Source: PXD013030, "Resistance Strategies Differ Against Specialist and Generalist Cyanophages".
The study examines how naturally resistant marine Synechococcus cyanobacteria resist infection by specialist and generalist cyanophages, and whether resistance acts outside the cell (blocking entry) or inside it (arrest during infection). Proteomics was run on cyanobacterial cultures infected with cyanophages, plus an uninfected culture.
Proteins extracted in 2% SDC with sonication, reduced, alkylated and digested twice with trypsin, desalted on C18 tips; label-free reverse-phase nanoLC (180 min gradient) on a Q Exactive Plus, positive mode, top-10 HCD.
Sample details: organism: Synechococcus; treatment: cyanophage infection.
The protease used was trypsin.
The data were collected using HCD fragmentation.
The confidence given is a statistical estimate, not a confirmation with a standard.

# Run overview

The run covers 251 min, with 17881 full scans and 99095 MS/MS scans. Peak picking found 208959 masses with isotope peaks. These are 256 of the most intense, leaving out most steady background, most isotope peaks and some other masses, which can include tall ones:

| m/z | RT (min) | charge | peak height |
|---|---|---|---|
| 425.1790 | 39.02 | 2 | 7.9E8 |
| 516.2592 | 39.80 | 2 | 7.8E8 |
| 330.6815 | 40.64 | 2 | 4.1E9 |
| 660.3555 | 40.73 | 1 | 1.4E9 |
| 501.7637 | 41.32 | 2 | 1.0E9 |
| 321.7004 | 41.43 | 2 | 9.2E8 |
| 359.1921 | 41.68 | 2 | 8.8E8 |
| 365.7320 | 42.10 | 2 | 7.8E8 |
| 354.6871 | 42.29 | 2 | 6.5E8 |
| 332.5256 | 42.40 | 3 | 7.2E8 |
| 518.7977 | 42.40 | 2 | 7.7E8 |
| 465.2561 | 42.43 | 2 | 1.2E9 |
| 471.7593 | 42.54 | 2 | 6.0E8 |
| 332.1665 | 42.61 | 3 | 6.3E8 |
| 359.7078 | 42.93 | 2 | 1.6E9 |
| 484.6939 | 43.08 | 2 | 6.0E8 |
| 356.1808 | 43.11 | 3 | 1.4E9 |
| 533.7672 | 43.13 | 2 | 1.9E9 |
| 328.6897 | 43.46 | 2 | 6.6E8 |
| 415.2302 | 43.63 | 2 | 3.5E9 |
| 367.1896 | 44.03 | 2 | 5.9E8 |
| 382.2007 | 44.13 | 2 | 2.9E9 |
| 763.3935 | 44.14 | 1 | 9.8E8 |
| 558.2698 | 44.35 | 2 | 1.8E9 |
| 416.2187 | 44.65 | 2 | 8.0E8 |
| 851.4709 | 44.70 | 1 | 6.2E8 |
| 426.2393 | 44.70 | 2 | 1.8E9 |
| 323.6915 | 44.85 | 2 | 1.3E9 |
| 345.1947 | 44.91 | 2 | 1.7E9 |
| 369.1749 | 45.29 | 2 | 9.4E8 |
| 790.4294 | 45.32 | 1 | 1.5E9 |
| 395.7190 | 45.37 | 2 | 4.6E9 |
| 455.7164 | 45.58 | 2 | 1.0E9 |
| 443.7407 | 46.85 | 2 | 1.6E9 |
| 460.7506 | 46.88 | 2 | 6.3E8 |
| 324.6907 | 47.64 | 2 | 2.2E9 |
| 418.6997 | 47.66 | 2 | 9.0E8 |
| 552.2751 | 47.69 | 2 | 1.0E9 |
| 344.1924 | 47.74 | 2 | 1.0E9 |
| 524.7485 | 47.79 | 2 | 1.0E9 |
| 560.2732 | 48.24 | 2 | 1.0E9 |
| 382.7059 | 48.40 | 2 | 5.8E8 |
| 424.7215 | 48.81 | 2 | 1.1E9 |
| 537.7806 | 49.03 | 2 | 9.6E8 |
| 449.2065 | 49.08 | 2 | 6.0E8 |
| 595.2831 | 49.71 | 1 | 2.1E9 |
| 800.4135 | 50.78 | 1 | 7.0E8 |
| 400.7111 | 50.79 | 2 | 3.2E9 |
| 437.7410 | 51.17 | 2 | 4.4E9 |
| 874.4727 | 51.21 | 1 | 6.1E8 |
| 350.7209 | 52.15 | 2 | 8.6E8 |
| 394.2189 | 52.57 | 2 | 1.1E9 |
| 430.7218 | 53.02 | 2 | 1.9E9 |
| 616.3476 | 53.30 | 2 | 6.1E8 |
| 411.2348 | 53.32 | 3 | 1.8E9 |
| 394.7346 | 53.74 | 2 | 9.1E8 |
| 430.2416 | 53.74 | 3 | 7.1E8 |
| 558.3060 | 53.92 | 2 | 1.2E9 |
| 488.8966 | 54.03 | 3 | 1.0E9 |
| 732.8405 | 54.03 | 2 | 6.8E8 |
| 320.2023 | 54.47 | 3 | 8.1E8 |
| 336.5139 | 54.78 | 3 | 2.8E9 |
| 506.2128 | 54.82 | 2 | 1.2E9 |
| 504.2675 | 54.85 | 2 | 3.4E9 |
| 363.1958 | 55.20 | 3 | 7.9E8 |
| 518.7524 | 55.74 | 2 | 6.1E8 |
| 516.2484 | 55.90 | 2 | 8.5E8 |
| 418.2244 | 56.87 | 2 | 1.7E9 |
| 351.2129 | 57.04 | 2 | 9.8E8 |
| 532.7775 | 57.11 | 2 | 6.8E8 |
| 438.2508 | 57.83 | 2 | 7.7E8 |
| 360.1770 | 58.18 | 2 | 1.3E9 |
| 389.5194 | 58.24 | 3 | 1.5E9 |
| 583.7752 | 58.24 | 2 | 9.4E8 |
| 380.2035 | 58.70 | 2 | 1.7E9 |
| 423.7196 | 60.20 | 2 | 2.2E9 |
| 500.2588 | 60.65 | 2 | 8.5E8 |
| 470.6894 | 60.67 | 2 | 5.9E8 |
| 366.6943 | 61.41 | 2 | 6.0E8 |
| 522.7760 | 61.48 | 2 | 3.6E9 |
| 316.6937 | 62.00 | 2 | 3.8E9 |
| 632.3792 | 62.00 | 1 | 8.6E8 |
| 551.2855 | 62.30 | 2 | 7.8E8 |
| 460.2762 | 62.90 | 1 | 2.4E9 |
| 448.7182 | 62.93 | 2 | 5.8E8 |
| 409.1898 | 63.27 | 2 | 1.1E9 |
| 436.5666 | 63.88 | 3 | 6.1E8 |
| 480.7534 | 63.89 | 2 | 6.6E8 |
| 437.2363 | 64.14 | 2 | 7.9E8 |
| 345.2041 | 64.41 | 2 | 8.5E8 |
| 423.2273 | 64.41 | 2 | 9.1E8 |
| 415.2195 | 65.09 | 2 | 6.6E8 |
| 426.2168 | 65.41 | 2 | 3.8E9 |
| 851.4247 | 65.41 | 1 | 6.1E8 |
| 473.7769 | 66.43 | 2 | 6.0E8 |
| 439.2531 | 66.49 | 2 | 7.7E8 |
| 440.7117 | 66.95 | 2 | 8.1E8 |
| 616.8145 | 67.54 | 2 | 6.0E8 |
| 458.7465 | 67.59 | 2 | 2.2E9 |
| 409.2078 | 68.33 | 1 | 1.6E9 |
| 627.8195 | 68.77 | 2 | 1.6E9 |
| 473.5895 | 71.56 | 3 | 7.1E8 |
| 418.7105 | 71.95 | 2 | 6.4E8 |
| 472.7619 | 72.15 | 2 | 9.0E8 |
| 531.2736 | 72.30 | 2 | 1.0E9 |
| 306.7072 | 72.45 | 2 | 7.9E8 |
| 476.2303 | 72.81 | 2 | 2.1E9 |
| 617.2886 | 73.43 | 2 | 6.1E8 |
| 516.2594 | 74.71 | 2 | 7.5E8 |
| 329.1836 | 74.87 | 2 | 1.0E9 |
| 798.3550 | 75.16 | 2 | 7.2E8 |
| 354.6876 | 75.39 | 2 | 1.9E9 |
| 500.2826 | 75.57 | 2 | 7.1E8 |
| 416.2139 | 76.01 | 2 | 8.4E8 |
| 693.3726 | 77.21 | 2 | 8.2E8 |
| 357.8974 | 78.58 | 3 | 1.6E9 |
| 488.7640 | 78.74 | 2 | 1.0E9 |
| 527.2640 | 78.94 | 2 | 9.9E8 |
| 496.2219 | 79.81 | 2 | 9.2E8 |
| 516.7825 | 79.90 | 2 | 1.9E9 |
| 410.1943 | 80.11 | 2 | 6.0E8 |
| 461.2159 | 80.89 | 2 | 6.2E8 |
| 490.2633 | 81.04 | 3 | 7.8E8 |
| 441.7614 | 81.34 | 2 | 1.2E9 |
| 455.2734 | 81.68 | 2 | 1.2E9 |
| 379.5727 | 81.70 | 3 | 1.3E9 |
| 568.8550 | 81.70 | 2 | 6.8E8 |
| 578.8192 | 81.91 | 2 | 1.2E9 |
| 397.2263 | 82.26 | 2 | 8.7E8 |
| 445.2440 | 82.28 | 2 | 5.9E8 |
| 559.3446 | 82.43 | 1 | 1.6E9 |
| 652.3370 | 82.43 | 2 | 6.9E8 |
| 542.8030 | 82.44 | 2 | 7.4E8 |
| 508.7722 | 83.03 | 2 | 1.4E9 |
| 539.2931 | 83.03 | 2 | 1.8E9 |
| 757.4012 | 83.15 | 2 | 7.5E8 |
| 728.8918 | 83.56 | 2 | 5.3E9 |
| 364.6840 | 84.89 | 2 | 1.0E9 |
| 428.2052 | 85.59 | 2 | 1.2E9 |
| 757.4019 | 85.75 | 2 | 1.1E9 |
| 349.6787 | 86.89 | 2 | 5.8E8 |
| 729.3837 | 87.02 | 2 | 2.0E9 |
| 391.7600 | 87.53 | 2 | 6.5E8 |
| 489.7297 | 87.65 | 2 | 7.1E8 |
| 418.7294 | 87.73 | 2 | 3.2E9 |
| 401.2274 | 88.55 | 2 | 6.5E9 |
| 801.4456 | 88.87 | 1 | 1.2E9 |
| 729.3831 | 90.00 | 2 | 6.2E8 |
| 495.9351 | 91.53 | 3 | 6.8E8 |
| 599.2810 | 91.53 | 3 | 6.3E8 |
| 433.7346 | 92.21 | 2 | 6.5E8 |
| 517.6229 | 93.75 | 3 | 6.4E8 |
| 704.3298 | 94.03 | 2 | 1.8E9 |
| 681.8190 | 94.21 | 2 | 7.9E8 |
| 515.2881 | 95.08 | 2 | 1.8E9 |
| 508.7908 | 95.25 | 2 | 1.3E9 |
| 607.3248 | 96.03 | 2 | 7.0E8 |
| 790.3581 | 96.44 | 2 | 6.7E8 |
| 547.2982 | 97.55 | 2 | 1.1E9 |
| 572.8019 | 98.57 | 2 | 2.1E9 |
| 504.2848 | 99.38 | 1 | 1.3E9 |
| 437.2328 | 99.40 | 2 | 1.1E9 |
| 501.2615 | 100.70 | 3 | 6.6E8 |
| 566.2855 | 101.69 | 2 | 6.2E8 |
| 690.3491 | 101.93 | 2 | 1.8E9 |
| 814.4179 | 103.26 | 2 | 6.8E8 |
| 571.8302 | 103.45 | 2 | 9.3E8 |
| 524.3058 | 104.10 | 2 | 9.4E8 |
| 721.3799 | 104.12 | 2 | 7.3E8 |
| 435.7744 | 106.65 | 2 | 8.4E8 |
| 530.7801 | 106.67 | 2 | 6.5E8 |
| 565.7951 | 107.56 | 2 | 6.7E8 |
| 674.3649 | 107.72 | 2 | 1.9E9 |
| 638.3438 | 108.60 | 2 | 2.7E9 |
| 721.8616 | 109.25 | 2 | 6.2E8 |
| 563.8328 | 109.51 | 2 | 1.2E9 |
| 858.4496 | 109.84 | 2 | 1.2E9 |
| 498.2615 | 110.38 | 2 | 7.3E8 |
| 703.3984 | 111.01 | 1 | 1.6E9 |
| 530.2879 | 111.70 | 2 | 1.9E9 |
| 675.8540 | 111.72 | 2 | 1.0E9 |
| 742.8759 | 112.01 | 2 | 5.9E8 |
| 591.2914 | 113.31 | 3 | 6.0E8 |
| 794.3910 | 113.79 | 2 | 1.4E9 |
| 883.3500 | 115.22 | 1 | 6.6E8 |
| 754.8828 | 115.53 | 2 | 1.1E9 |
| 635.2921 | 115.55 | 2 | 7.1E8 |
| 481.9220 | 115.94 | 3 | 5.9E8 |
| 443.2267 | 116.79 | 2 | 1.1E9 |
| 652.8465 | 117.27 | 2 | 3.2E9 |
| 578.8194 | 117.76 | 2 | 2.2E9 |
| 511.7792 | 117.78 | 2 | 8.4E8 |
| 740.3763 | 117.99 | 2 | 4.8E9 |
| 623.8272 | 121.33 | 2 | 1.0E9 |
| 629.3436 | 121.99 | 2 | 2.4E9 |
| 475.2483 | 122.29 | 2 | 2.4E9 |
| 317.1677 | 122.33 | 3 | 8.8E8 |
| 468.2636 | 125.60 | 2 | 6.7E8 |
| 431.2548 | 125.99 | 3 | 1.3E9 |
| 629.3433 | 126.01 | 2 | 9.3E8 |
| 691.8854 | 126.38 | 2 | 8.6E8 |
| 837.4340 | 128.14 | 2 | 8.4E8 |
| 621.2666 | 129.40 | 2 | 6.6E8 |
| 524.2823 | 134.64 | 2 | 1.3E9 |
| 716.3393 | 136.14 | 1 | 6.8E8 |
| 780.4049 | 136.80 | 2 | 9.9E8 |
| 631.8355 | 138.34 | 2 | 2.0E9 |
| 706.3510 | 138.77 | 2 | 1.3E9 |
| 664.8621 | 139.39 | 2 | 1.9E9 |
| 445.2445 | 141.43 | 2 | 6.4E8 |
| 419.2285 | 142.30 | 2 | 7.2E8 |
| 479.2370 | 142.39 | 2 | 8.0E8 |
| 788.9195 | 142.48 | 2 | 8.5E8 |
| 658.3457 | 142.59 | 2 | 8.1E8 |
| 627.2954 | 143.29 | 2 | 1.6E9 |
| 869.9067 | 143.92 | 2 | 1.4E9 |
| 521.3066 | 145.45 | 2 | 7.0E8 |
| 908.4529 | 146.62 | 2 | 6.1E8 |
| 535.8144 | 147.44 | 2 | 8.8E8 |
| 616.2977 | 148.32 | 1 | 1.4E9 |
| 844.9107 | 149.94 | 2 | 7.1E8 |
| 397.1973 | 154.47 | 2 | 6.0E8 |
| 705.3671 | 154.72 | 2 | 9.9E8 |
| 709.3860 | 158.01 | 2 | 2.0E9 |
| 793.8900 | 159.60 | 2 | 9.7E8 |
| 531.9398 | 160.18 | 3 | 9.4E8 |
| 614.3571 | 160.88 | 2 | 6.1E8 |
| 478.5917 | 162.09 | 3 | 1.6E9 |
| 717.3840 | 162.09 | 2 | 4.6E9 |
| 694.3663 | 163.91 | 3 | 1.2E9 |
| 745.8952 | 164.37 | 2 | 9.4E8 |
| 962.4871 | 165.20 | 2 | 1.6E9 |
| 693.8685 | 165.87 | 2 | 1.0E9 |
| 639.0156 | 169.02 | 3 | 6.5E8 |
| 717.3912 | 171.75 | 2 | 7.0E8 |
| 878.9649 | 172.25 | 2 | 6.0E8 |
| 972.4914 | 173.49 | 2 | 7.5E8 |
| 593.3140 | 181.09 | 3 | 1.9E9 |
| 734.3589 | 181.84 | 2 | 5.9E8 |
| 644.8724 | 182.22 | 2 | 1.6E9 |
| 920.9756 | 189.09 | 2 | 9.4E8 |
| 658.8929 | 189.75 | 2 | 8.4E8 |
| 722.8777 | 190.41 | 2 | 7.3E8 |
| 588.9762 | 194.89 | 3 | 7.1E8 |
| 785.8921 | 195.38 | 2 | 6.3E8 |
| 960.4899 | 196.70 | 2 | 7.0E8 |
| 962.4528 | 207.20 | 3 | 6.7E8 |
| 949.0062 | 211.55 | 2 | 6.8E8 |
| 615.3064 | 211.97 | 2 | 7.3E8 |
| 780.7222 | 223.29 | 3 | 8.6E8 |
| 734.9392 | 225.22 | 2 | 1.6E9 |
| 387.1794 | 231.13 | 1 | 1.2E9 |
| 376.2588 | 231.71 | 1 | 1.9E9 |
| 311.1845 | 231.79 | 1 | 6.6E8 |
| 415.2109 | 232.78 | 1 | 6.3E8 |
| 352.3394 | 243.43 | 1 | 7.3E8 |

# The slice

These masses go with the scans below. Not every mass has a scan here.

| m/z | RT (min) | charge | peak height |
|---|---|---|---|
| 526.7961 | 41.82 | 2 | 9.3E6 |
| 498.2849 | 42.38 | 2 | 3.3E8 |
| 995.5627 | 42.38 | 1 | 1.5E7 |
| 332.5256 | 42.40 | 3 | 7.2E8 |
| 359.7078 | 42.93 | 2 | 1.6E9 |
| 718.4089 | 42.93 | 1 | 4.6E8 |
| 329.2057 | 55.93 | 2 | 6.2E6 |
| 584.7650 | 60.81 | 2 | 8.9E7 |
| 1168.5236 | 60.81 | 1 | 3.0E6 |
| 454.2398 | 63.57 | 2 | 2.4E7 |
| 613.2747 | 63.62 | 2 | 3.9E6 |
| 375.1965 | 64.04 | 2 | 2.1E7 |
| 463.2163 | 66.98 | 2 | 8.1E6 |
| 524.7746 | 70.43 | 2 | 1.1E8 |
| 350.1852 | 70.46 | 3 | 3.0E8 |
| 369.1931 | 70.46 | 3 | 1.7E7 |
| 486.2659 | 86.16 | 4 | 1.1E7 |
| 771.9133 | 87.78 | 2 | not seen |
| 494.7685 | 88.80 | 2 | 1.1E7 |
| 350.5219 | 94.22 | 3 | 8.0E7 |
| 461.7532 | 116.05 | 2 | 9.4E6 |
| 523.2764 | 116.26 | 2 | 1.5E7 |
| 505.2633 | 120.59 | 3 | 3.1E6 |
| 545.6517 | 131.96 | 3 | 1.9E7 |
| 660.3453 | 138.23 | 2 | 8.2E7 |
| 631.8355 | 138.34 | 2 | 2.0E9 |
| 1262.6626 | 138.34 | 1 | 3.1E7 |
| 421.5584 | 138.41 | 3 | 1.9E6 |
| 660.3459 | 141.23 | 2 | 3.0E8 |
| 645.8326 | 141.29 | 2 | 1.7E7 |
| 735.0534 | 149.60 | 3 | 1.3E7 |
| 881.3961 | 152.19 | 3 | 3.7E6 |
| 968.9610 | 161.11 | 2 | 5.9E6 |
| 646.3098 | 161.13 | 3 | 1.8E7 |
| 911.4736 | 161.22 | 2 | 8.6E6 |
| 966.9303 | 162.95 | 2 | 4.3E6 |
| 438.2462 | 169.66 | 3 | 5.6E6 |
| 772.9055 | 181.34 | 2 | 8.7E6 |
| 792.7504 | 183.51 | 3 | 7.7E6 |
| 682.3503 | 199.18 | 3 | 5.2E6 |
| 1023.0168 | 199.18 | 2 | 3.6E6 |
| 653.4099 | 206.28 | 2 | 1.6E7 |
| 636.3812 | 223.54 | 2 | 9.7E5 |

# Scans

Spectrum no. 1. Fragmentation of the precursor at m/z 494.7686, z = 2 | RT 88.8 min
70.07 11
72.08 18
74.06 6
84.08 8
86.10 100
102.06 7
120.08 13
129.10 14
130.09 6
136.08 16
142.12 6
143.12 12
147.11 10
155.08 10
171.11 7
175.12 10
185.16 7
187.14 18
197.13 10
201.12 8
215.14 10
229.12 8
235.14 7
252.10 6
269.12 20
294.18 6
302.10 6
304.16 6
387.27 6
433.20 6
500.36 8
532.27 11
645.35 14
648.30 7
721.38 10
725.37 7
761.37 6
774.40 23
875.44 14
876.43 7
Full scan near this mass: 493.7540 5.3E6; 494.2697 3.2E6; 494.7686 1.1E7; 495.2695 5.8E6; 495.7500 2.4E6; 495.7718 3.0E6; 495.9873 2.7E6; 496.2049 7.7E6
Identified fragments:
imm V: 72.08
imm T: 74.06
imm L/I: 86.10
imm E: 102.06
y1: 175.12
a2: 187.14
b2-H2O: 197.13
internal VE-CO: 201.12
b2: 215.14
internal VE: 229.12
y2: 304.16
y3: 433.20
y4: 532.27
y5: 645.35
y6: 774.40
y7: 875.44
Candidate sequences:
  ITELVEER	confident

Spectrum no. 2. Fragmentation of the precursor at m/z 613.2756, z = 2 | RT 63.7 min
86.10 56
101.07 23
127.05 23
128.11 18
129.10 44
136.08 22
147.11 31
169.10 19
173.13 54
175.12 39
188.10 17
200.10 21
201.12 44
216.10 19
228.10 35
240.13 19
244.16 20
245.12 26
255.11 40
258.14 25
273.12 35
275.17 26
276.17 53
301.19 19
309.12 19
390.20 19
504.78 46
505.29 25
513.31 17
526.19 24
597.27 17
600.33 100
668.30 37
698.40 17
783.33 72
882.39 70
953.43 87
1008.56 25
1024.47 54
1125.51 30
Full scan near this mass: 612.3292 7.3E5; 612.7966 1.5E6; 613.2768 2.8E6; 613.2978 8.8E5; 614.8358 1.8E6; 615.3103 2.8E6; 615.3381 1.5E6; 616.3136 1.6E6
Identified fragments:
imm Y: 136.08
y1: 175.12
a2: 245.12
b2-H2O: 255.11
b2: 273.12
y2: 276.17
y5: 668.30
y6: 783.33
y7: 882.39
y8: 953.43
Candidate sequences:
  [Carbamidomethyl]-NTAVDYNDTR	leaning

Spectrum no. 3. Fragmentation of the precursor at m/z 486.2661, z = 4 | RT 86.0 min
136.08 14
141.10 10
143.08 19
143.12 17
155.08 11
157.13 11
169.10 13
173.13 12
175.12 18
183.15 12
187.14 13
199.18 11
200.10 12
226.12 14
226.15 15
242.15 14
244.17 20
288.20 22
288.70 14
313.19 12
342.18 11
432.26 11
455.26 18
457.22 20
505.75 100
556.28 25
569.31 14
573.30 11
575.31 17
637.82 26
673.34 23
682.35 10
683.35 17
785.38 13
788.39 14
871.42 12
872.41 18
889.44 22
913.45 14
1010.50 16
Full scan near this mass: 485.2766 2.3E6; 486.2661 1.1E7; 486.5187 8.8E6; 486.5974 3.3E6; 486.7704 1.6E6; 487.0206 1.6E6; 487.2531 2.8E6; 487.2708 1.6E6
Identified fragments:
y1: 175.12
internal PGA: 226.12
b2: 226.15
y4: 432.26
y9^2: 457.22
y10^2: 505.75
y11^2: 556.28
y5: 569.31
y7: 785.38
y9: 913.45
y10: 1010.50
Candidate sequences:
  PKPAPIQVTPGASEHTVGR	fairly confident

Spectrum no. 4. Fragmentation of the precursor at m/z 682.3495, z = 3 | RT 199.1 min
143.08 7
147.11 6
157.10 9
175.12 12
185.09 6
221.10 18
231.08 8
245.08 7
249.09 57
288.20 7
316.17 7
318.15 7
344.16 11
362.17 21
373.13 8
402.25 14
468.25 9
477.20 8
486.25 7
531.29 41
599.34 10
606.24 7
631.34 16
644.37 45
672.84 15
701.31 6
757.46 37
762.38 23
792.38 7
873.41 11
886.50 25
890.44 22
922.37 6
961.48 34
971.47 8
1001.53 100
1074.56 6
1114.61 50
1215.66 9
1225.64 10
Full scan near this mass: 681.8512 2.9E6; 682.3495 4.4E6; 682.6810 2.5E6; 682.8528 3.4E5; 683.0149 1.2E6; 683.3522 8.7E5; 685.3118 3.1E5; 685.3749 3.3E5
Identified fragments:
b2: 143.08
y1: 147.11
internal DEQ: 373.13
b5-H2O: 468.25
b5: 486.25
b6: 599.34
y5: 631.34
y6: 762.38
y7-NH3: 873.41
y7: 890.44
y8: 961.48
b9: 971.47
y9: 1074.56
Candidate sequences:
  AAETLIDEQIAQMDQQLK	fairly confident

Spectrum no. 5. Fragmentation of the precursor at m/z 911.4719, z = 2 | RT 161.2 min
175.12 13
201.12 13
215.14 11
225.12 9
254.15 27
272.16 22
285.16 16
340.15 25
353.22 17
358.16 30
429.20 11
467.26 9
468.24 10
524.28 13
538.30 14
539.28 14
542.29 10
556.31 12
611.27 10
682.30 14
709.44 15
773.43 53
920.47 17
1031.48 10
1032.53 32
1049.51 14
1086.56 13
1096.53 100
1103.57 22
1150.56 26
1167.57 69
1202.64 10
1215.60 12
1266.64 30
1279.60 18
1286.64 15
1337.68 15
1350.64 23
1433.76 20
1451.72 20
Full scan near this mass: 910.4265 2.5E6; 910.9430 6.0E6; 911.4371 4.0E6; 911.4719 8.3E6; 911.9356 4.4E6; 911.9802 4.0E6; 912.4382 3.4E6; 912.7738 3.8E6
Identified fragments:
internal TV: 201.12
internal IT: 215.14
b3-H2O: 254.15
b3: 272.16
internal VNA: 285.16
b4-H2O: 353.22
b5-H2O: 467.26
b5-NH3: 468.24
b6-H2O: 538.30
b6-NH3: 539.28
b6: 556.31
y5: 611.27
y6: 682.30
y10-CH4SO: 1032.53
y10: 1096.53
y11-CH4SO: 1103.57
y11: 1167.57
y12-CH4SO: 1202.64
y12: 1266.64
y13: 1337.68
y14: 1451.72
Candidate sequences:
  GITVNAVAPGFIATDM[Oxidation]TK	fairly confident
Another precursor seems to contribute: ELDIAETEM[Oxidation]PGLM[Oxidation]ALR (2+), giving y1 175.12, b3 358.16, b5 542.29, y7 773.43, y8 920.47, y9 1049.51, y10 1150.56, y11 1279.60, y12 1350.64

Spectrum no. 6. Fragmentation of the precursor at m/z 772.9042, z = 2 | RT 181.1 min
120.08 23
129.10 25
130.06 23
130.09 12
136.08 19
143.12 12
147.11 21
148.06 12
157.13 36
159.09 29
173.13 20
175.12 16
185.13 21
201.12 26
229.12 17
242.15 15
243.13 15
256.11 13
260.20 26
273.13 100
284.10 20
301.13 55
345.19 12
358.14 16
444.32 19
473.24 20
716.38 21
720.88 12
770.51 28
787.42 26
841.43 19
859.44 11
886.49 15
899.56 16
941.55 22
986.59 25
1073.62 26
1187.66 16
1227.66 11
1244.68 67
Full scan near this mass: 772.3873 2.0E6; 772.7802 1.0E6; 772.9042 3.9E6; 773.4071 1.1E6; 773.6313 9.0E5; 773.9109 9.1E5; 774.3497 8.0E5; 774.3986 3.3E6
Identified fragments:
y1-H2O: 129.10
y1-NH3: 130.09
y1: 147.11
internal AI-CO: 157.13
imm W: 159.09
internal AI: 185.13
y2: 260.20
a2: 273.13
b2-NH3: 284.10
b2: 301.13
y4: 444.32
y8: 770.51
y9: 899.56
y10: 986.59
y11: 1073.62
y12: 1187.66
y13-NH3: 1227.66
y13: 1244.68
Candidate sequences:
  NWGNSSEGGLVAILK	confident

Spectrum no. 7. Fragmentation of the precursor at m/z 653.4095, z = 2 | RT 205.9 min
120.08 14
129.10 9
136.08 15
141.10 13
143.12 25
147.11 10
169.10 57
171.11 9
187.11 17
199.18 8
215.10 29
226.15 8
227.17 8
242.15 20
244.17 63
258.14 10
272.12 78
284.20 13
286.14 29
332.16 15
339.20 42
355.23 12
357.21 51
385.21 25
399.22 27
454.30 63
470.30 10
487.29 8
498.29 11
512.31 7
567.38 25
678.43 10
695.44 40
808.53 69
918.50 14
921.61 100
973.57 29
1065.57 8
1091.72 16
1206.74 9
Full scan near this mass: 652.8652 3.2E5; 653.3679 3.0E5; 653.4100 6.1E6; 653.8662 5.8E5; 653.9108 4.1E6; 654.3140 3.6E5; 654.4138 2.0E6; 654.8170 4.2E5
Identified fragments:
y1-H2O: 129.10
internal GI-CO: 143.12
y1: 147.11
internal GI: 171.11
a2: 187.11
internal IL-CO: 199.18
b2: 215.10
y2-H2O: 226.15
internal IL: 227.17
internal LQ: 242.15
y2: 244.17
b3: 272.12
internal GIL: 284.20
internal DGI: 286.14
internal QLP: 339.20
internal LLQ: 355.23
a4: 357.21
b4: 385.21
internal DGIL: 399.22
y4: 454.30
a5: 470.30
b5: 498.29
y5: 567.38
y6: 695.44
y7: 808.53
y8: 921.61
y10: 1091.72
y11: 1206.74
Candidate sequences:
  VDGILLQLPLPK	confident

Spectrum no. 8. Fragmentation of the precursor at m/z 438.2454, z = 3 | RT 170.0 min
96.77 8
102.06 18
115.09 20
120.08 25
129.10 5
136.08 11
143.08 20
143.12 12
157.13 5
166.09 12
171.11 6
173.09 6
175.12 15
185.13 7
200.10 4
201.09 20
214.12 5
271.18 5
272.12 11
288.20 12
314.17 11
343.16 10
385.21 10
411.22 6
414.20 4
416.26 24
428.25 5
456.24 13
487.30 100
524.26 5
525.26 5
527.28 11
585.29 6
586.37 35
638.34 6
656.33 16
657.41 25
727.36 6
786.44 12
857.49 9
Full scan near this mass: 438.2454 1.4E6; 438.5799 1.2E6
Identified fragments:
imm E: 102.06
a2: 115.09
b2: 143.08
internal AV-CO: 143.12
internal LA-CO: 157.13
internal AV: 171.11
internal AE-CO: 173.09
y1: 175.12
internal LA: 185.13
internal AQ: 200.10
internal AE: 201.09
b3: 214.12
y2-NH3: 271.18
internal AAE: 272.12
y2: 288.20
internal AEL: 314.17
b4: 343.16
internal AAEL: 385.21
y3: 416.26
a5: 428.25
b5: 456.24
y4: 487.30
b6: 527.28
y5: 586.37
b7: 656.33
y6: 657.41
b8: 727.36
y7: 786.44
y8: 857.49
Candidate sequences:
  AAAELAEAVAQLR	confident

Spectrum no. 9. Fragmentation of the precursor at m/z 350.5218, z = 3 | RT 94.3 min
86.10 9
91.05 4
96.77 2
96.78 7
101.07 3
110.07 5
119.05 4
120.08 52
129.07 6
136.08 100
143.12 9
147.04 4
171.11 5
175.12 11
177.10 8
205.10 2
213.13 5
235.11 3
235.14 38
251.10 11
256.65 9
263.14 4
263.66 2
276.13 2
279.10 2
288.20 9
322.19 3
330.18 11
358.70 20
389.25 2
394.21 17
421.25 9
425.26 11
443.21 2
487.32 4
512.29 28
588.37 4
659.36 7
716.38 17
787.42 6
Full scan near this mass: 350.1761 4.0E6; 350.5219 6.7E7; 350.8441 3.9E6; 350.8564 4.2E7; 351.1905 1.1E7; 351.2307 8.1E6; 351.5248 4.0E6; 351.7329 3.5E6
Identified fragments: -
Candidate sequences: unknown

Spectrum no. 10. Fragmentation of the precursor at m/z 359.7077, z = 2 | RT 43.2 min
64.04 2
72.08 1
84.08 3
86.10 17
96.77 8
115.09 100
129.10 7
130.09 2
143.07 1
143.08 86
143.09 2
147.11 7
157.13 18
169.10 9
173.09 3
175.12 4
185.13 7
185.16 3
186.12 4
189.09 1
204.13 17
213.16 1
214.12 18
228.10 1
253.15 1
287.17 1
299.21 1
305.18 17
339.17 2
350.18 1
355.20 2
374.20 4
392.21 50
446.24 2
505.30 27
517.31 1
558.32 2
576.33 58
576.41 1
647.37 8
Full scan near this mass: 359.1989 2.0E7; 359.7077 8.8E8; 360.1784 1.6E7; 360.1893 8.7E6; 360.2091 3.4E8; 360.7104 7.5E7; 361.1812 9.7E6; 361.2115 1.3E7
Identified fragments:
imm K-NH3: 84.08
imm L/I: 86.10
a2: 115.09
y1-H2O: 129.10
y1-NH3: 130.09
b2: 143.08
y1: 147.11
internal AI-CO: 157.13
internal AI: 185.13
a3: 186.12
internal ST: 189.09
y2: 204.13
b3: 214.12
y5^2: 253.15
y3-H2O: 287.17
y3: 305.18
y4-H2O: 374.20
y4: 392.21
y5: 505.30
y6-H2O: 558.32
y6: 576.33
y7: 647.37
Candidate sequences:
  AAAISTGK	confident

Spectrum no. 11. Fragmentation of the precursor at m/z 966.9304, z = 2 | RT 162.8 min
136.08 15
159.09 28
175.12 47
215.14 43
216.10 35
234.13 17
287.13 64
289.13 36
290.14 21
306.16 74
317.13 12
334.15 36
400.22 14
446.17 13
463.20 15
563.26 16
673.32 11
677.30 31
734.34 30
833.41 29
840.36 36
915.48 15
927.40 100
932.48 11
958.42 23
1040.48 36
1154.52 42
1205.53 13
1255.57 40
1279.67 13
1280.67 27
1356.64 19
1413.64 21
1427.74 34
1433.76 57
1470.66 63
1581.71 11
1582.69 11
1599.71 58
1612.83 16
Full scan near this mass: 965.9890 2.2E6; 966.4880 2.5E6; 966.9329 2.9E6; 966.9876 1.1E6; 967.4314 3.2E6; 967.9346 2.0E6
Identified fragments:
imm Y: 136.08
imm W: 159.09
y1: 175.12
internal TN: 216.10
y2: 290.14
a2: 306.16
b2: 334.15
b3: 463.20
y4: 563.26
y5: 677.30
y6: 840.36
y7: 927.40
prec-NH3^2: 958.42
y8: 1040.48
y9: 1154.52
y10: 1255.57
y12: 1413.64
y13: 1470.66
y14-NH3: 1582.69
y14: 1599.71
Candidate sequences:
  WFEGGTTNLSYNC[Carbamidomethyl]LDR	confident

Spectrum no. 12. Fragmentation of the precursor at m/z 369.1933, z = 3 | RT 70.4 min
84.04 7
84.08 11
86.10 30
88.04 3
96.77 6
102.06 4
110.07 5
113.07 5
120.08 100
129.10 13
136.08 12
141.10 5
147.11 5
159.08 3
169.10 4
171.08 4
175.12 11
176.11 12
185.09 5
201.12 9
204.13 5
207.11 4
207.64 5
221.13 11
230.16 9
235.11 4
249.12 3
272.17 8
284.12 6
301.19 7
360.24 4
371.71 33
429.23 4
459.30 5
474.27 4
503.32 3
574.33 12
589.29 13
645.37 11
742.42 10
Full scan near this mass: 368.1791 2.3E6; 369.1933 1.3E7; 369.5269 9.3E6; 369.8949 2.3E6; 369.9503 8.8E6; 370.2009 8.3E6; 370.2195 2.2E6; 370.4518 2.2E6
Identified fragments:
imm D: 88.04
imm F: 120.08
internal PA-CO: 141.10
internal PA: 169.10
y1: 175.12
a2: 221.13
y3^2: 230.16
b2: 249.12
internal DPA: 284.12
y2: 360.24
y6^2: 371.71
y7^2: 429.23
y3: 459.30
y4: 574.33
y5: 645.37
y6: 742.42
Candidate sequences:
  FTDPADVK[Carbamidomethyl]R	fairly confident

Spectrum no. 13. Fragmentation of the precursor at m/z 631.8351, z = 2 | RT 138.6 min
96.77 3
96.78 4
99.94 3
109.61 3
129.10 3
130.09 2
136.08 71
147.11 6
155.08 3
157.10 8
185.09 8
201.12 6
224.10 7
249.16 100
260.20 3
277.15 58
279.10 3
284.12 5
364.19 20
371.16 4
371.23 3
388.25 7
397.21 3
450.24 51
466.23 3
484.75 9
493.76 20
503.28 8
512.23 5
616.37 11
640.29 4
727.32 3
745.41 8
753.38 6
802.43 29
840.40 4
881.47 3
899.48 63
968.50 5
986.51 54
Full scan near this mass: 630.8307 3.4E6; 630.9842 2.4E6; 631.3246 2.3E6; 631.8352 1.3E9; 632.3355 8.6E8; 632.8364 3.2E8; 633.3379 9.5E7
Identified fragments:
y1-H2O: 129.10
y1-NH3: 130.09
imm Y: 136.08
y1: 147.11
internal PG: 155.08
internal SP-CO: 157.10
internal SP: 185.09
internal LS: 201.12
a2: 249.16
y2: 260.20
b2: 277.15
internal PGE: 284.12
b3: 364.19
internal SPGE: 371.16
y3-NH3: 371.23
y3: 388.25
internal PGEL: 397.21
y8^2: 450.24
y9-H2O^2: 484.75
y9^2: 493.76
y4: 503.28
internal PGELD: 512.23
y5: 616.37
internal PGELDQ: 640.29
y6: 745.41
y7: 802.43
y8-H2O: 881.47
y8: 899.48
y9-H2O: 968.50
y9: 986.51
Candidate sequences:
  YLSPGELDQIK	confident

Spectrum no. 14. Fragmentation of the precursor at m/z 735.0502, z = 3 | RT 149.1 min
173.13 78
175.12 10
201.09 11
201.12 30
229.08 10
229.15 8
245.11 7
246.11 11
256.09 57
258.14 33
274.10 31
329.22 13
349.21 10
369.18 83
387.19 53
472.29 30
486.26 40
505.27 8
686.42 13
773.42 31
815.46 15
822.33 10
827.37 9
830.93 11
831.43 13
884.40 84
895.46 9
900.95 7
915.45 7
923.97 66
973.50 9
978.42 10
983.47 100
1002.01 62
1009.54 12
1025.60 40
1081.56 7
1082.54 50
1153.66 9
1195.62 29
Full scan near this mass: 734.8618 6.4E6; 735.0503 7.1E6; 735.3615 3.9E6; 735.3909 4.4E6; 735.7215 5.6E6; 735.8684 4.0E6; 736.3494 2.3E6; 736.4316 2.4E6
Identified fragments:
a2: 173.13
y1: 175.12
b2: 201.12
b3: 258.14
y4: 472.29
y6: 686.42
y14^2: 773.42
y7: 815.46
y15^2: 830.93
y15^2+i: 831.43
y16^2: 895.46
y17-NH3^2: 915.45
y17^2: 923.97
y18^2: 973.50
y19^2: 1002.01
y9: 1025.60
y10: 1153.66
Candidate sequences:
  SIGVGEDGPTHQPIETIPSLR	confident

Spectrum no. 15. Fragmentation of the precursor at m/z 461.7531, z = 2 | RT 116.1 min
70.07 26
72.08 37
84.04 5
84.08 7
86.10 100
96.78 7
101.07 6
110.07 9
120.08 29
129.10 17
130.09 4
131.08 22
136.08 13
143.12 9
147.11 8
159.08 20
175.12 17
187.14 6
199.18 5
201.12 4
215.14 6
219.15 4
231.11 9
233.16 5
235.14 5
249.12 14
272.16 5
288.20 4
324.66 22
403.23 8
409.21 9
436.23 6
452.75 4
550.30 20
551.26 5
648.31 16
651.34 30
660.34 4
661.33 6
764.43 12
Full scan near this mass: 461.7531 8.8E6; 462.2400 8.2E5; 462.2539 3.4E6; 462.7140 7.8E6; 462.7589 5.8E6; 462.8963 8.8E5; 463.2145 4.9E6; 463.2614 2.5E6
Identified fragments:
imm V: 72.08
imm E-H2O: 84.04
imm L/I: 86.10
imm F: 120.08
a2: 131.08
b2: 159.08
y1: 175.12
internal LT-CO: 187.14
internal LT: 215.14
internal TF-H2O: 231.11
internal TF: 249.12
b3: 272.16
y3: 403.23
prec-H2O^2: 452.75
y4: 550.30
y5: 651.34
y6: 764.43
Candidate sequences:
  SALTFVER	confident

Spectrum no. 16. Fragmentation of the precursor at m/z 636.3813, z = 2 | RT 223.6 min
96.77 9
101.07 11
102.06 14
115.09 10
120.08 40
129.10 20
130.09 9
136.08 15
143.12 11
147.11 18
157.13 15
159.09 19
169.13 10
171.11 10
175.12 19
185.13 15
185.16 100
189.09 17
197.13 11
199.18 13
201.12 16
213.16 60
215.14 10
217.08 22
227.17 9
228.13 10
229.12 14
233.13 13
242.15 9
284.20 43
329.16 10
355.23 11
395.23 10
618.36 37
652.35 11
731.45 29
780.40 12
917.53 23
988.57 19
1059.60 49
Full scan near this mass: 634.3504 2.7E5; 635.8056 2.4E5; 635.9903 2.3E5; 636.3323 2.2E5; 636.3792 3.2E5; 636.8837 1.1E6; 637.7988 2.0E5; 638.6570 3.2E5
Identified fragments:
y1-H2O: 129.10
y1-NH3: 130.09
internal IG-CO: 143.12
y1: 147.11
internal IA-CO: 157.13
imm W: 159.09
internal IG: 171.11
internal IA: 185.13
a2: 185.16
internal LL-CO: 199.18
b2: 213.16
internal LL: 227.17
internal IGG: 228.13
b3: 284.20
internal AAW: 329.16
b4: 355.23
y6: 618.36
y7: 731.45
y8: 917.53
y9: 988.57
y10: 1059.60
Candidate sequences:
  VIAAWIGGLLMK	confident

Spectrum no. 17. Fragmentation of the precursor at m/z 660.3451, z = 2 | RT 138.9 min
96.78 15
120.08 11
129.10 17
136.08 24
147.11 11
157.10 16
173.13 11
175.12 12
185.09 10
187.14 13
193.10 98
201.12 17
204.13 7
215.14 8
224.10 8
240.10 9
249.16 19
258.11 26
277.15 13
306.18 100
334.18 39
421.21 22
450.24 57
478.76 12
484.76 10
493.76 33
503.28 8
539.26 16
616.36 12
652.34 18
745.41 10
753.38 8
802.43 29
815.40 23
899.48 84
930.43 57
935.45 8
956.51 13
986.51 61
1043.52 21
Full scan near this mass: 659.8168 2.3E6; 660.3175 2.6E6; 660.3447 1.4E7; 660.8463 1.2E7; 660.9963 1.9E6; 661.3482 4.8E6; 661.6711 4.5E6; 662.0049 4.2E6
Identified fragments: -
Candidate sequences: none found

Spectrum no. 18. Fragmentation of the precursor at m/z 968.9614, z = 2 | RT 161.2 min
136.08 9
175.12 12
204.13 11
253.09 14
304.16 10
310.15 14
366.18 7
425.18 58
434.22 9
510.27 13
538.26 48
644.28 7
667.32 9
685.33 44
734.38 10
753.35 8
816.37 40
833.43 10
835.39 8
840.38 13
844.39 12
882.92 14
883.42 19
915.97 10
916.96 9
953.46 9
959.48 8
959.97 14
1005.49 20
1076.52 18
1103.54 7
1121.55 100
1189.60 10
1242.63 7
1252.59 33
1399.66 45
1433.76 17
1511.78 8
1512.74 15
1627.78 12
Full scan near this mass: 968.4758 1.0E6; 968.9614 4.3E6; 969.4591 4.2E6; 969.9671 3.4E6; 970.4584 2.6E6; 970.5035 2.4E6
Identified fragments:
y2: 204.13
internal HD: 253.09
b3: 310.15
internal HDI: 366.18
b4: 425.18
y4: 434.22
a5: 510.27
b5: 538.26
b6-H2O: 667.32
b6: 685.33
y7: 753.35
b7: 816.37
y8: 840.38
y16^2: 882.92
y16^2+i: 883.42
y9: 953.46
y11-H2O: 1103.54
y11: 1121.55
y12: 1252.59
y13: 1399.66
y14: 1512.74
y15: 1627.78
Candidate sequences:
  ATHDIFMPALSSTMTEGK	confident

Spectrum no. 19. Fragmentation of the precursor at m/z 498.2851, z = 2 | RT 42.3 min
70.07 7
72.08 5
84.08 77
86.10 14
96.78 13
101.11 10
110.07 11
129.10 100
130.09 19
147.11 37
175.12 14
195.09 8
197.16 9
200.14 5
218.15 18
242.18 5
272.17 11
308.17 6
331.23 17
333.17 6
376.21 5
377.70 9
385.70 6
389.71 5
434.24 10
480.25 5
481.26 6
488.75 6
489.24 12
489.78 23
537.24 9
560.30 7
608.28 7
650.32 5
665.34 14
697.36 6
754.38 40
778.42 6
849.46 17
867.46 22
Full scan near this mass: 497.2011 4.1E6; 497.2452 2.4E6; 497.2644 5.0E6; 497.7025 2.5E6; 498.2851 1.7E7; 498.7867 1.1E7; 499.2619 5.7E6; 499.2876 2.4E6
Identified fragments:
imm K-NH3: 84.08
imm L/I: 86.10
a1: 101.11
imm H: 110.07
y1-H2O: 129.10
y1-NH3: 130.09
y1: 147.11
internal GH: 195.09
y2-H2O: 200.14
y2: 218.15
b2: 242.18
internal LGH: 308.17
y3: 331.23
b6^2: 333.17
y7^2: 377.70
b7^2: 389.71
y8^2: 434.24
prec-NH3^2: 489.78
y5: 560.30
b6: 665.34
y6: 697.36
y7: 754.38
b7: 778.42
b8: 849.46
y8: 867.46
Candidate sequences:
  KLGHNDLAK	confident

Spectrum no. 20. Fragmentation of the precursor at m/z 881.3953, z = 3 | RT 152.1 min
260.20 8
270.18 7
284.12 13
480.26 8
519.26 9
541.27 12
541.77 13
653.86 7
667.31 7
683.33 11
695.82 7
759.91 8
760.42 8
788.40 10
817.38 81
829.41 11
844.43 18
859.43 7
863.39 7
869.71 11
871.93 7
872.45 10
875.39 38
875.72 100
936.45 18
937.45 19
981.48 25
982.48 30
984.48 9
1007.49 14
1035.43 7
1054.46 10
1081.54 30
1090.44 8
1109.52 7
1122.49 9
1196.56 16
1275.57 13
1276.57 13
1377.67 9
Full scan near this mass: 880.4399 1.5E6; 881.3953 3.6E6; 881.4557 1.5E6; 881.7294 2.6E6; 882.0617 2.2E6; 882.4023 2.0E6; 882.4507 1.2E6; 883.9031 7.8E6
Identified fragments:
y2: 260.20
y11^2: 667.31
y12^2: 695.82
prec-H2O^3: 875.39
prec-NH3^3: 875.72
b9-NH3: 1035.43
b20-NH3^2: 1090.44
y9: 1109.52
y19^2: 1122.49
y10: 1196.56
Candidate sequences:
  QAAQHC[Carbamidomethyl]LQDAEGHSDDAFQSWLK	fairly confident

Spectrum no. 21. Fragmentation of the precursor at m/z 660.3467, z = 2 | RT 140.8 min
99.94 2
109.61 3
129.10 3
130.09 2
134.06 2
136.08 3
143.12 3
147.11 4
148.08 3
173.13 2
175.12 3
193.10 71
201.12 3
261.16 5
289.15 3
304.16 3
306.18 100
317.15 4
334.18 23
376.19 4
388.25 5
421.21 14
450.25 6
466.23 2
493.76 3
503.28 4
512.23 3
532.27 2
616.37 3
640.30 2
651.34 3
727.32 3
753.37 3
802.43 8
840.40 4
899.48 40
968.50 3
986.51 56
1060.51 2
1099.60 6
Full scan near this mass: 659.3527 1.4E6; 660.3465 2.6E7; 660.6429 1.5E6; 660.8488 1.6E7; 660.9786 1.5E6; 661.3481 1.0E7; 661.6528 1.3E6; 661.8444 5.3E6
Against scan 13, the neutral mass is about 57.02 Da heavier. Shared peaks include that scan's y3, y4, y5, y7, y8, y8^2, y9 and y9^2. Shifted by that mass: that scan's b2 to 334.18, b3 to 421.21.
Identified fragments:
y1-H2O: 129.10
y1-NH3: 130.09
imm Y: 136.08
y1: 147.11
internal LS-CO: 173.13
a1: 193.10
internal LS: 201.12
a2: 306.18
b2: 334.18
y3: 388.25
b3: 421.21
y8^2: 450.25
y9^2: 493.76
y4: 503.28
internal PGELD: 512.23
y5: 616.37
internal PGELDQ: 640.30
prec-H2O^2: 651.34
y7: 802.43
y8: 899.48
y9-H2O: 968.50
y9: 986.51
y10: 1099.60
Candidate sequences:
  [Carbamidomethyl]-YLSPGELDQIK	leaning

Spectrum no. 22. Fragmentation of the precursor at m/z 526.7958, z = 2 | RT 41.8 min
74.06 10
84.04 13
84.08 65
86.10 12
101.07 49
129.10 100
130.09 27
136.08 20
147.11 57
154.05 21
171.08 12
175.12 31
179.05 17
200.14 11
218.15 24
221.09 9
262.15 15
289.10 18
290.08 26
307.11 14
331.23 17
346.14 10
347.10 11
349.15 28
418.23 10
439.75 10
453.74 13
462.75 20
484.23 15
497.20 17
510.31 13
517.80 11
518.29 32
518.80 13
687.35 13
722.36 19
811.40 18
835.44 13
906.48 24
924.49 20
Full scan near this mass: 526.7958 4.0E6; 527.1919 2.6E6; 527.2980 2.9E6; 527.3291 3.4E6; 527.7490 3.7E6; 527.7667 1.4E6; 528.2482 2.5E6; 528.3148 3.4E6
Compared with scan 19, the neutral mass is about 57.02 Da heavier. The peaks in common include scan 19's y1, y2 and y3. Moved by the same mass, divided by the ion's charge: scan 19's b6 to 722.36, b7 to 835.44, b7^2 to 418.23, b8 to 906.48, y7 to 811.40.
Identified fragments:
imm K-NH3: 84.08
imm L/I: 86.10
y1-H2O: 129.10
y1-NH3: 130.09
y1: 147.11
y2-H2O: 200.14
y2: 218.15
y3: 331.23
b7^2: 418.23
b8^2: 453.74
y8^2: 462.75
prec-NH3^2: 518.29
b6: 722.36
y7: 811.40
b7: 835.44
b8: 906.48
y8: 924.49
Candidate sequences:
  KLGH[Carbamidomethyl]NDLAK	tentative
  KLGHND[Carbamidomethyl]LAK	doubtful
The peaks do not settle the modification site.

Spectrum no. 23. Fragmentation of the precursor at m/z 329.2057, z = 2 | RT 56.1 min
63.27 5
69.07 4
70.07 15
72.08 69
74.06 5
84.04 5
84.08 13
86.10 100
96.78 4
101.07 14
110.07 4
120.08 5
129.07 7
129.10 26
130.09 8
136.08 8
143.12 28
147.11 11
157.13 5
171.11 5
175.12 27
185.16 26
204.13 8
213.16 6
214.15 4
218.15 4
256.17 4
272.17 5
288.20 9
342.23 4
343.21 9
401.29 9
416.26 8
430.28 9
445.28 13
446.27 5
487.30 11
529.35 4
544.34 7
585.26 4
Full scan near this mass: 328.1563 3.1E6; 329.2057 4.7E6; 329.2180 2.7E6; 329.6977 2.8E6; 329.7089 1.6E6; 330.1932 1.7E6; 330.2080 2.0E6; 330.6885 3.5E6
Identified fragments: -
Candidate sequences: no peptide assigned

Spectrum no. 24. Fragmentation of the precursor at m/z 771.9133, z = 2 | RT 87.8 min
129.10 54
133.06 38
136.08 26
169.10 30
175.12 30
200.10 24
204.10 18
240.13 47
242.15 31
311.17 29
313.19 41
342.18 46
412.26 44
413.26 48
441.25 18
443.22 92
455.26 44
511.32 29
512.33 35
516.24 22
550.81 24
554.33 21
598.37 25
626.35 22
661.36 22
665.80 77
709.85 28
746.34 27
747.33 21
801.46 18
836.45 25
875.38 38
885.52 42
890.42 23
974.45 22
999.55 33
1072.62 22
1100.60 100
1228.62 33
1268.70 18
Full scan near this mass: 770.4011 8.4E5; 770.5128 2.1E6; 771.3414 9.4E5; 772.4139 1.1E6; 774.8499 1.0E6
Identified fragments:
y1: 133.06
y2: 204.10
internal PAA: 240.13
internal PAAA: 311.17
y5: 443.22
b11^2: 550.81
b6: 598.37
b13-NH3^2: 626.35
b14-H2O^2: 661.36
b9: 885.52
b10: 999.55
a11: 1072.62
b11: 1100.60
b13: 1268.70
Candidate sequences:
  LRGTAVTSVNTPAAAN	fairly confident

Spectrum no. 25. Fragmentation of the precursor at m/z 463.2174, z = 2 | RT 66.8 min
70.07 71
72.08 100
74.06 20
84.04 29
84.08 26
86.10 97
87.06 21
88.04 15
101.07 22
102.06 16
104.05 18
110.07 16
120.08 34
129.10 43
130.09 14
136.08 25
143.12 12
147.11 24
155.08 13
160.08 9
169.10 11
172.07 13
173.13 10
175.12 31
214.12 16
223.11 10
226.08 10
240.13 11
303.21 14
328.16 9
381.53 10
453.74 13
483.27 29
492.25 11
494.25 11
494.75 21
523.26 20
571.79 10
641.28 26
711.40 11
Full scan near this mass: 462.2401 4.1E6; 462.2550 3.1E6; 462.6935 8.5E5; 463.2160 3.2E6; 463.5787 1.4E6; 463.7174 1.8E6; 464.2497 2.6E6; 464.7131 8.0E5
Identified fragments:
imm T: 74.06
imm K-NH3: 84.08
imm L/I: 86.10
a1: 87.06
imm D: 88.04
y1-H2O: 129.10
y1-NH3: 130.09
imm Y: 136.08
y1: 147.11
b2: 172.07
y5: 641.28
Candidate sequences:
  NGLDDTYK	tentative

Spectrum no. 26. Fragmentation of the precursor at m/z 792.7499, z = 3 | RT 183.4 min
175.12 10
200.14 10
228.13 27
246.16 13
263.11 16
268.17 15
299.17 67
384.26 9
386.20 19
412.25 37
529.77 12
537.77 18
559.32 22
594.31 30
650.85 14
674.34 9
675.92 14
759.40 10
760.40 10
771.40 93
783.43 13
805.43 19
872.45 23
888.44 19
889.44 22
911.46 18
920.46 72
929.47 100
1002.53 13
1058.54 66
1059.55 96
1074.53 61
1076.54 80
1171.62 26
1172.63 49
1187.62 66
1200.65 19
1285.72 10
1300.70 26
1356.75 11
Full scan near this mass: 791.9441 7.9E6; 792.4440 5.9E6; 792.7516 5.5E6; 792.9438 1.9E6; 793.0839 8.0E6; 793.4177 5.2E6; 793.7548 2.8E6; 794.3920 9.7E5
Identified fragments:
y1: 175.12
internal VQ-CO: 200.14
internal VQ: 228.13
y2: 246.16
internal PGL: 268.17
y7^2: 386.20
y10-H2O^2: 529.77
b11^2: 537.77
y5: 559.32
b12^2: 594.31
b13^2: 650.85
y6: 674.34
y7: 771.40
b8: 805.43
y8: 872.45
y9-H2O: 911.46
b9: 920.46
y9: 929.47
b11: 1074.53
y10: 1076.54
b12: 1187.62
b13: 1300.70
Candidate sequences:
  HIGVQGNVDPGLLFGTPDAIEAR	confident

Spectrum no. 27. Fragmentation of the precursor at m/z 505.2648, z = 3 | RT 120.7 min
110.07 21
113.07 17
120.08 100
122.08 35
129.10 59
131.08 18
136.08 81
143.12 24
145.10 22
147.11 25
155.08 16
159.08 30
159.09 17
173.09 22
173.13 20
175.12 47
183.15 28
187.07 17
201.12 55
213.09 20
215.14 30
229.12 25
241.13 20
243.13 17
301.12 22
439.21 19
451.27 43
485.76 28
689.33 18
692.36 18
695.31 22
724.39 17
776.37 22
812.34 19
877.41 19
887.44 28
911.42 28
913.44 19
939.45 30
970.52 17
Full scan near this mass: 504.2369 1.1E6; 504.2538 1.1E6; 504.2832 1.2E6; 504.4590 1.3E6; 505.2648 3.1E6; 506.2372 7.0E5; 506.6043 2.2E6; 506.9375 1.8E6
Identified fragments:
y1-H2O: 129.10
y1: 147.11
imm W: 159.09
a2: 215.14
b2: 243.13
y9^2: 485.76
b8-H2O: 877.41
y9: 970.52
Candidate sequences:
  LENWPPASLKDDK picked at isotope +1	tentative

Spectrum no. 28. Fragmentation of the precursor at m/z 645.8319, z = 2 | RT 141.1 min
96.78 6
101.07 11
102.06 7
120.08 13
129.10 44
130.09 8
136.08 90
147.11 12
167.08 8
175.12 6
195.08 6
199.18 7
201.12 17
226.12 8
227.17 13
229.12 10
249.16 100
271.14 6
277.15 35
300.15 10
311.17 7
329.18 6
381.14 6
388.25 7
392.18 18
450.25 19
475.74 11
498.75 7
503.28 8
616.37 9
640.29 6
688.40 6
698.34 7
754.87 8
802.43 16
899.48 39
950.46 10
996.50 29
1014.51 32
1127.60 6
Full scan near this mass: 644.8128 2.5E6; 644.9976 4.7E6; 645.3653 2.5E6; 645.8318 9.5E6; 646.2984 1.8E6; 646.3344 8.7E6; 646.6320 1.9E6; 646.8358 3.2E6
Relative to scan 13, the neutral mass is about 27.99 Da heavier. Recurring here: scan 13's b2, y1, y3, y4, y5, y7, y8 and y8^2. Moved by the same mass: scan 13's b3 to 392.18, y9 to 1014.51.
Identified fragments:
imm Q: 101.07
imm E: 102.06
y1-H2O: 129.10
y1-NH3: 130.09
imm Y: 136.08
y1: 147.11
internal LS[Formyl]-CO: 201.12
internal LS[Formyl]: 229.12
a2: 249.16
b2: 277.15
internal GEL: 300.15
y3: 388.25
b3: 392.18
y8^2: 450.25
y9-H2O^2: 498.75
y4: 503.28
y5: 616.37
internal PGELDQ: 640.29
y7: 802.43
y8: 899.48
y9-H2O: 996.50
y9: 1014.51
y10: 1127.60
Candidate sequences:
  YLS[Formyl]PGELDQIK	fairly confident

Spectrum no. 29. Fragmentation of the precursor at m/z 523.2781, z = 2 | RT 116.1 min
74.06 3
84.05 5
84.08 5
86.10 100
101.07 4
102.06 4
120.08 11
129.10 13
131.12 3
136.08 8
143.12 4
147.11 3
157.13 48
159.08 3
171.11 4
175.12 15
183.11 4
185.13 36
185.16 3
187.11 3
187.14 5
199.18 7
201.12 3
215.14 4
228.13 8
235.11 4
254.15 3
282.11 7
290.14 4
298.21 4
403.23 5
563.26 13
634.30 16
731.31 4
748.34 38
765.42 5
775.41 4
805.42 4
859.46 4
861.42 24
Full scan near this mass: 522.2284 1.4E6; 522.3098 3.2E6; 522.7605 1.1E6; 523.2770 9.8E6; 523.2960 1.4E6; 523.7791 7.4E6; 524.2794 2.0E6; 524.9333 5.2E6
Identified fragments:
imm L/I: 86.10
a2: 157.13
y1: 175.12
b2: 185.13
internal LN: 228.13
y2: 290.14
b3: 298.21
y3: 403.23
y4: 563.26
y5: 634.30
y6-NH3: 731.31
y6: 748.34
y7: 861.42
Candidate sequences:
  ALLNAC[Carbamidomethyl]LDR	confident

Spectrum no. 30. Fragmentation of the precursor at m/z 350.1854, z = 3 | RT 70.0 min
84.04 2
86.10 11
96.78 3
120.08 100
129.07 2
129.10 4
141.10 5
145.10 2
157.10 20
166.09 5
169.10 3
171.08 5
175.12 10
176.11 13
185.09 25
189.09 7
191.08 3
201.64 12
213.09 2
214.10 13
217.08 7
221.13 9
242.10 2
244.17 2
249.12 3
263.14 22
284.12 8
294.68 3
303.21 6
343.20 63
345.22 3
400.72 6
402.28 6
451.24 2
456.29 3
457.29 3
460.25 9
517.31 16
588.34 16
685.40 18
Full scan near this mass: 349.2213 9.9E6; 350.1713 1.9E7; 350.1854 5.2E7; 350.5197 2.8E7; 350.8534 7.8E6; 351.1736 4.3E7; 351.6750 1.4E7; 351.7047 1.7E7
Relative to scan 12, the neutral mass is about 57.02 Da lighter. Shared peaks include that scan's b2 and y1. Shifted by that mass, divided by the ion's charge: that scan's y2 to 303.21, y3 to 402.28, y3^2 to 201.64, y4 to 517.31, y5 to 588.34.
Identified fragments:
imm F: 120.08
internal PA-CO: 141.10
internal PA: 169.10
y1: 175.12
internal DP-CO: 185.09
internal TD-CO: 189.09
y3^2: 201.64
internal DP: 213.09
internal TD: 217.08
a2: 221.13
b2: 249.12
internal DPA: 284.12
y5^2: 294.68
y2: 303.21
y6^2: 343.20
y7^2: 400.72
y3: 402.28
y8^2: 451.24
y4: 517.31
y5: 588.34
y6: 685.40
Candidate sequences:
  FTDPADVKR	confident

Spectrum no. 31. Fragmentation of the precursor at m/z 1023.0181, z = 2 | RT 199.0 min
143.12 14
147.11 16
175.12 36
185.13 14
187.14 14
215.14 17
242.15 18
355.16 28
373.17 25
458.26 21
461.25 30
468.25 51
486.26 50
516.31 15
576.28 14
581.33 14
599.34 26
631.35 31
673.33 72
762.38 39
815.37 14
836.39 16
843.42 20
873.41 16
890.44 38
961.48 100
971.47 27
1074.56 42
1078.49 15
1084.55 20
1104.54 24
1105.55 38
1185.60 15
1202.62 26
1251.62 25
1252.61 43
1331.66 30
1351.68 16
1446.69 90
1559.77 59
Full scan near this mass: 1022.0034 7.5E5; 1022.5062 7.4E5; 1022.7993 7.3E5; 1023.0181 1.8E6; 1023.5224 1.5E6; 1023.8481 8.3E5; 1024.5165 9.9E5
Same neutral mass as scan 4, in a different charge state and at about the same time. Shared peaks include that scan's b6, b9, y1, y5, y6, y7, y8 and y9.
Identified fragments:
y1: 147.11
internal IA: 185.13
internal TL-CO: 187.14
internal TL: 215.14
internal QI: 242.15
b4-H2O: 355.16
b4: 373.17
a5: 458.26
b5-H2O: 468.25
b5: 486.26
y4: 516.31
b6-H2O: 581.33
b6: 599.34
y5: 631.35
y6: 762.38
b8: 843.42
y7-NH3: 873.41
y7: 890.44
y8: 961.48
b9: 971.47
y9: 1074.56
b10: 1084.55
y10-NH3: 1185.60
y10: 1202.62
y11: 1331.66
y12: 1446.69
y13: 1559.77
Candidate sequences:
  AAETLIDEQIAQMDQQLK	confident

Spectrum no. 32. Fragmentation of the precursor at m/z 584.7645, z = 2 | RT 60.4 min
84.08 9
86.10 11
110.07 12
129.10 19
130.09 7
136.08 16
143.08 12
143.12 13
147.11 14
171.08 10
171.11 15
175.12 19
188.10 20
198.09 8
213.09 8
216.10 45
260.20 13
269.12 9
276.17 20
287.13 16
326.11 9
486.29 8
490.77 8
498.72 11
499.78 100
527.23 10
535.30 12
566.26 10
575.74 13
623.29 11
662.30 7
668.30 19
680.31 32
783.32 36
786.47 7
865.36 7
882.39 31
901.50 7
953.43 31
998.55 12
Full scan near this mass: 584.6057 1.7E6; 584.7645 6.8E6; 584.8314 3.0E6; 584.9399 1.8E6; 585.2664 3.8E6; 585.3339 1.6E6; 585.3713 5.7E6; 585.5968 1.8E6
Identified fragments:
imm Y: 136.08
internal AV-CO: 143.12
internal AV: 171.11
y1: 175.12
a2: 188.10
b2-H2O: 198.09
b2: 216.10
b3-H2O: 269.12
y2: 276.17
b3: 287.13
y5: 668.30
y6: 783.32
y7: 882.39
y8: 953.43
Candidate sequences:
  NTAVDYNDTR	confident

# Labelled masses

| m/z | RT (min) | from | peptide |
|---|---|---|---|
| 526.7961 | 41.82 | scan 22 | KLGH[Carbamidomethyl]NDLAK (uncertain) |
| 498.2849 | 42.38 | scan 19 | KLGHNDLAK |
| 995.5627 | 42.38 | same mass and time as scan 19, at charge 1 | KLGHNDLAK |
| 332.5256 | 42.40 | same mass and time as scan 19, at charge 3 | KLGHNDLAK |
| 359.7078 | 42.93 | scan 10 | AAAISTGK |
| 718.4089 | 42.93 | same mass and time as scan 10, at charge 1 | AAAISTGK |
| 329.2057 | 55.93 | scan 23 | unknown |
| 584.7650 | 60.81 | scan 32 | NTAVDYNDTR |
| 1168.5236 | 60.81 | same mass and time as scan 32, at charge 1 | NTAVDYNDTR |
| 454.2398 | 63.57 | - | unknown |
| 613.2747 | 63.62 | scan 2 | [Carbamidomethyl]-NTAVDYNDTR (uncertain) |
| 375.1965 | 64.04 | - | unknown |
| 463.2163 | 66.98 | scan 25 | NGLDDTYK (uncertain) |
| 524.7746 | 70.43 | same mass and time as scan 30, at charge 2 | FTDPADVKR |
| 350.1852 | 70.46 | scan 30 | FTDPADVKR |
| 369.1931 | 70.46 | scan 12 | FTDPADVK[Carbamidomethyl]R |
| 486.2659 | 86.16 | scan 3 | PKPAPIQVTPGASEHTVGR |
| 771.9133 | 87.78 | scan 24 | LRGTAVTSVNTPAAAN |
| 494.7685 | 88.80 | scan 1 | ITELVEER |
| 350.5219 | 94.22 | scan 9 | unknown |
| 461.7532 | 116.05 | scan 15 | SALTFVER |
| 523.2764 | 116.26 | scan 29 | ALLNAC[Carbamidomethyl]LDR |
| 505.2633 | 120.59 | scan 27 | LENWPPASLKDDK picked at isotope +1 (only a guess) |
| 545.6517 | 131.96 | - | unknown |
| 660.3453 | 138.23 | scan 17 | unknown |
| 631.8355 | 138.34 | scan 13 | YLSPGELDQIK |
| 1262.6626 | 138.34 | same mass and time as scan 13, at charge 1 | YLSPGELDQIK |
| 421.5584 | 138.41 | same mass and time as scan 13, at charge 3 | YLSPGELDQIK |
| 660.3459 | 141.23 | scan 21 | [Carbamidomethyl]-YLSPGELDQIK (uncertain) |
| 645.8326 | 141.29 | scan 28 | YLS[Formyl]PGELDQIK |
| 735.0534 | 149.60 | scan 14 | SIGVGEDGPTHQPIETIPSLR |
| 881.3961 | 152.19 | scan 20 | QAAQHC[Carbamidomethyl]LQDAEGHSDDAFQSWLK |
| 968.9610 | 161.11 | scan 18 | ATHDIFMPALSSTMTEGK |
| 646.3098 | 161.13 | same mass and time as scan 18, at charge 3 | ATHDIFMPALSSTMTEGK |
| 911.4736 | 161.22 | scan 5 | GITVNAVAPGFIATDM[Oxidation]TK |
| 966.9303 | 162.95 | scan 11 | WFEGGTTNLSYNC[Carbamidomethyl]LDR |
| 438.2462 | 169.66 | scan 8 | AAAELAEAVAQLR |
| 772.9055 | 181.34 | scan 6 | NWGNSSEGGLVAILK |
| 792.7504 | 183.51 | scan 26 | HIGVQGNVDPGLLFGTPDAIEAR |
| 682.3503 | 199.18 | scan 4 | AAETLIDEQIAQMDQQLK |
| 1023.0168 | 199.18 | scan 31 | AAETLIDEQIAQMDQQLK |
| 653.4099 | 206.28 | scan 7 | VDGILLQLPLPK |
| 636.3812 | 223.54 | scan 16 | VIAAWIGGLLMK |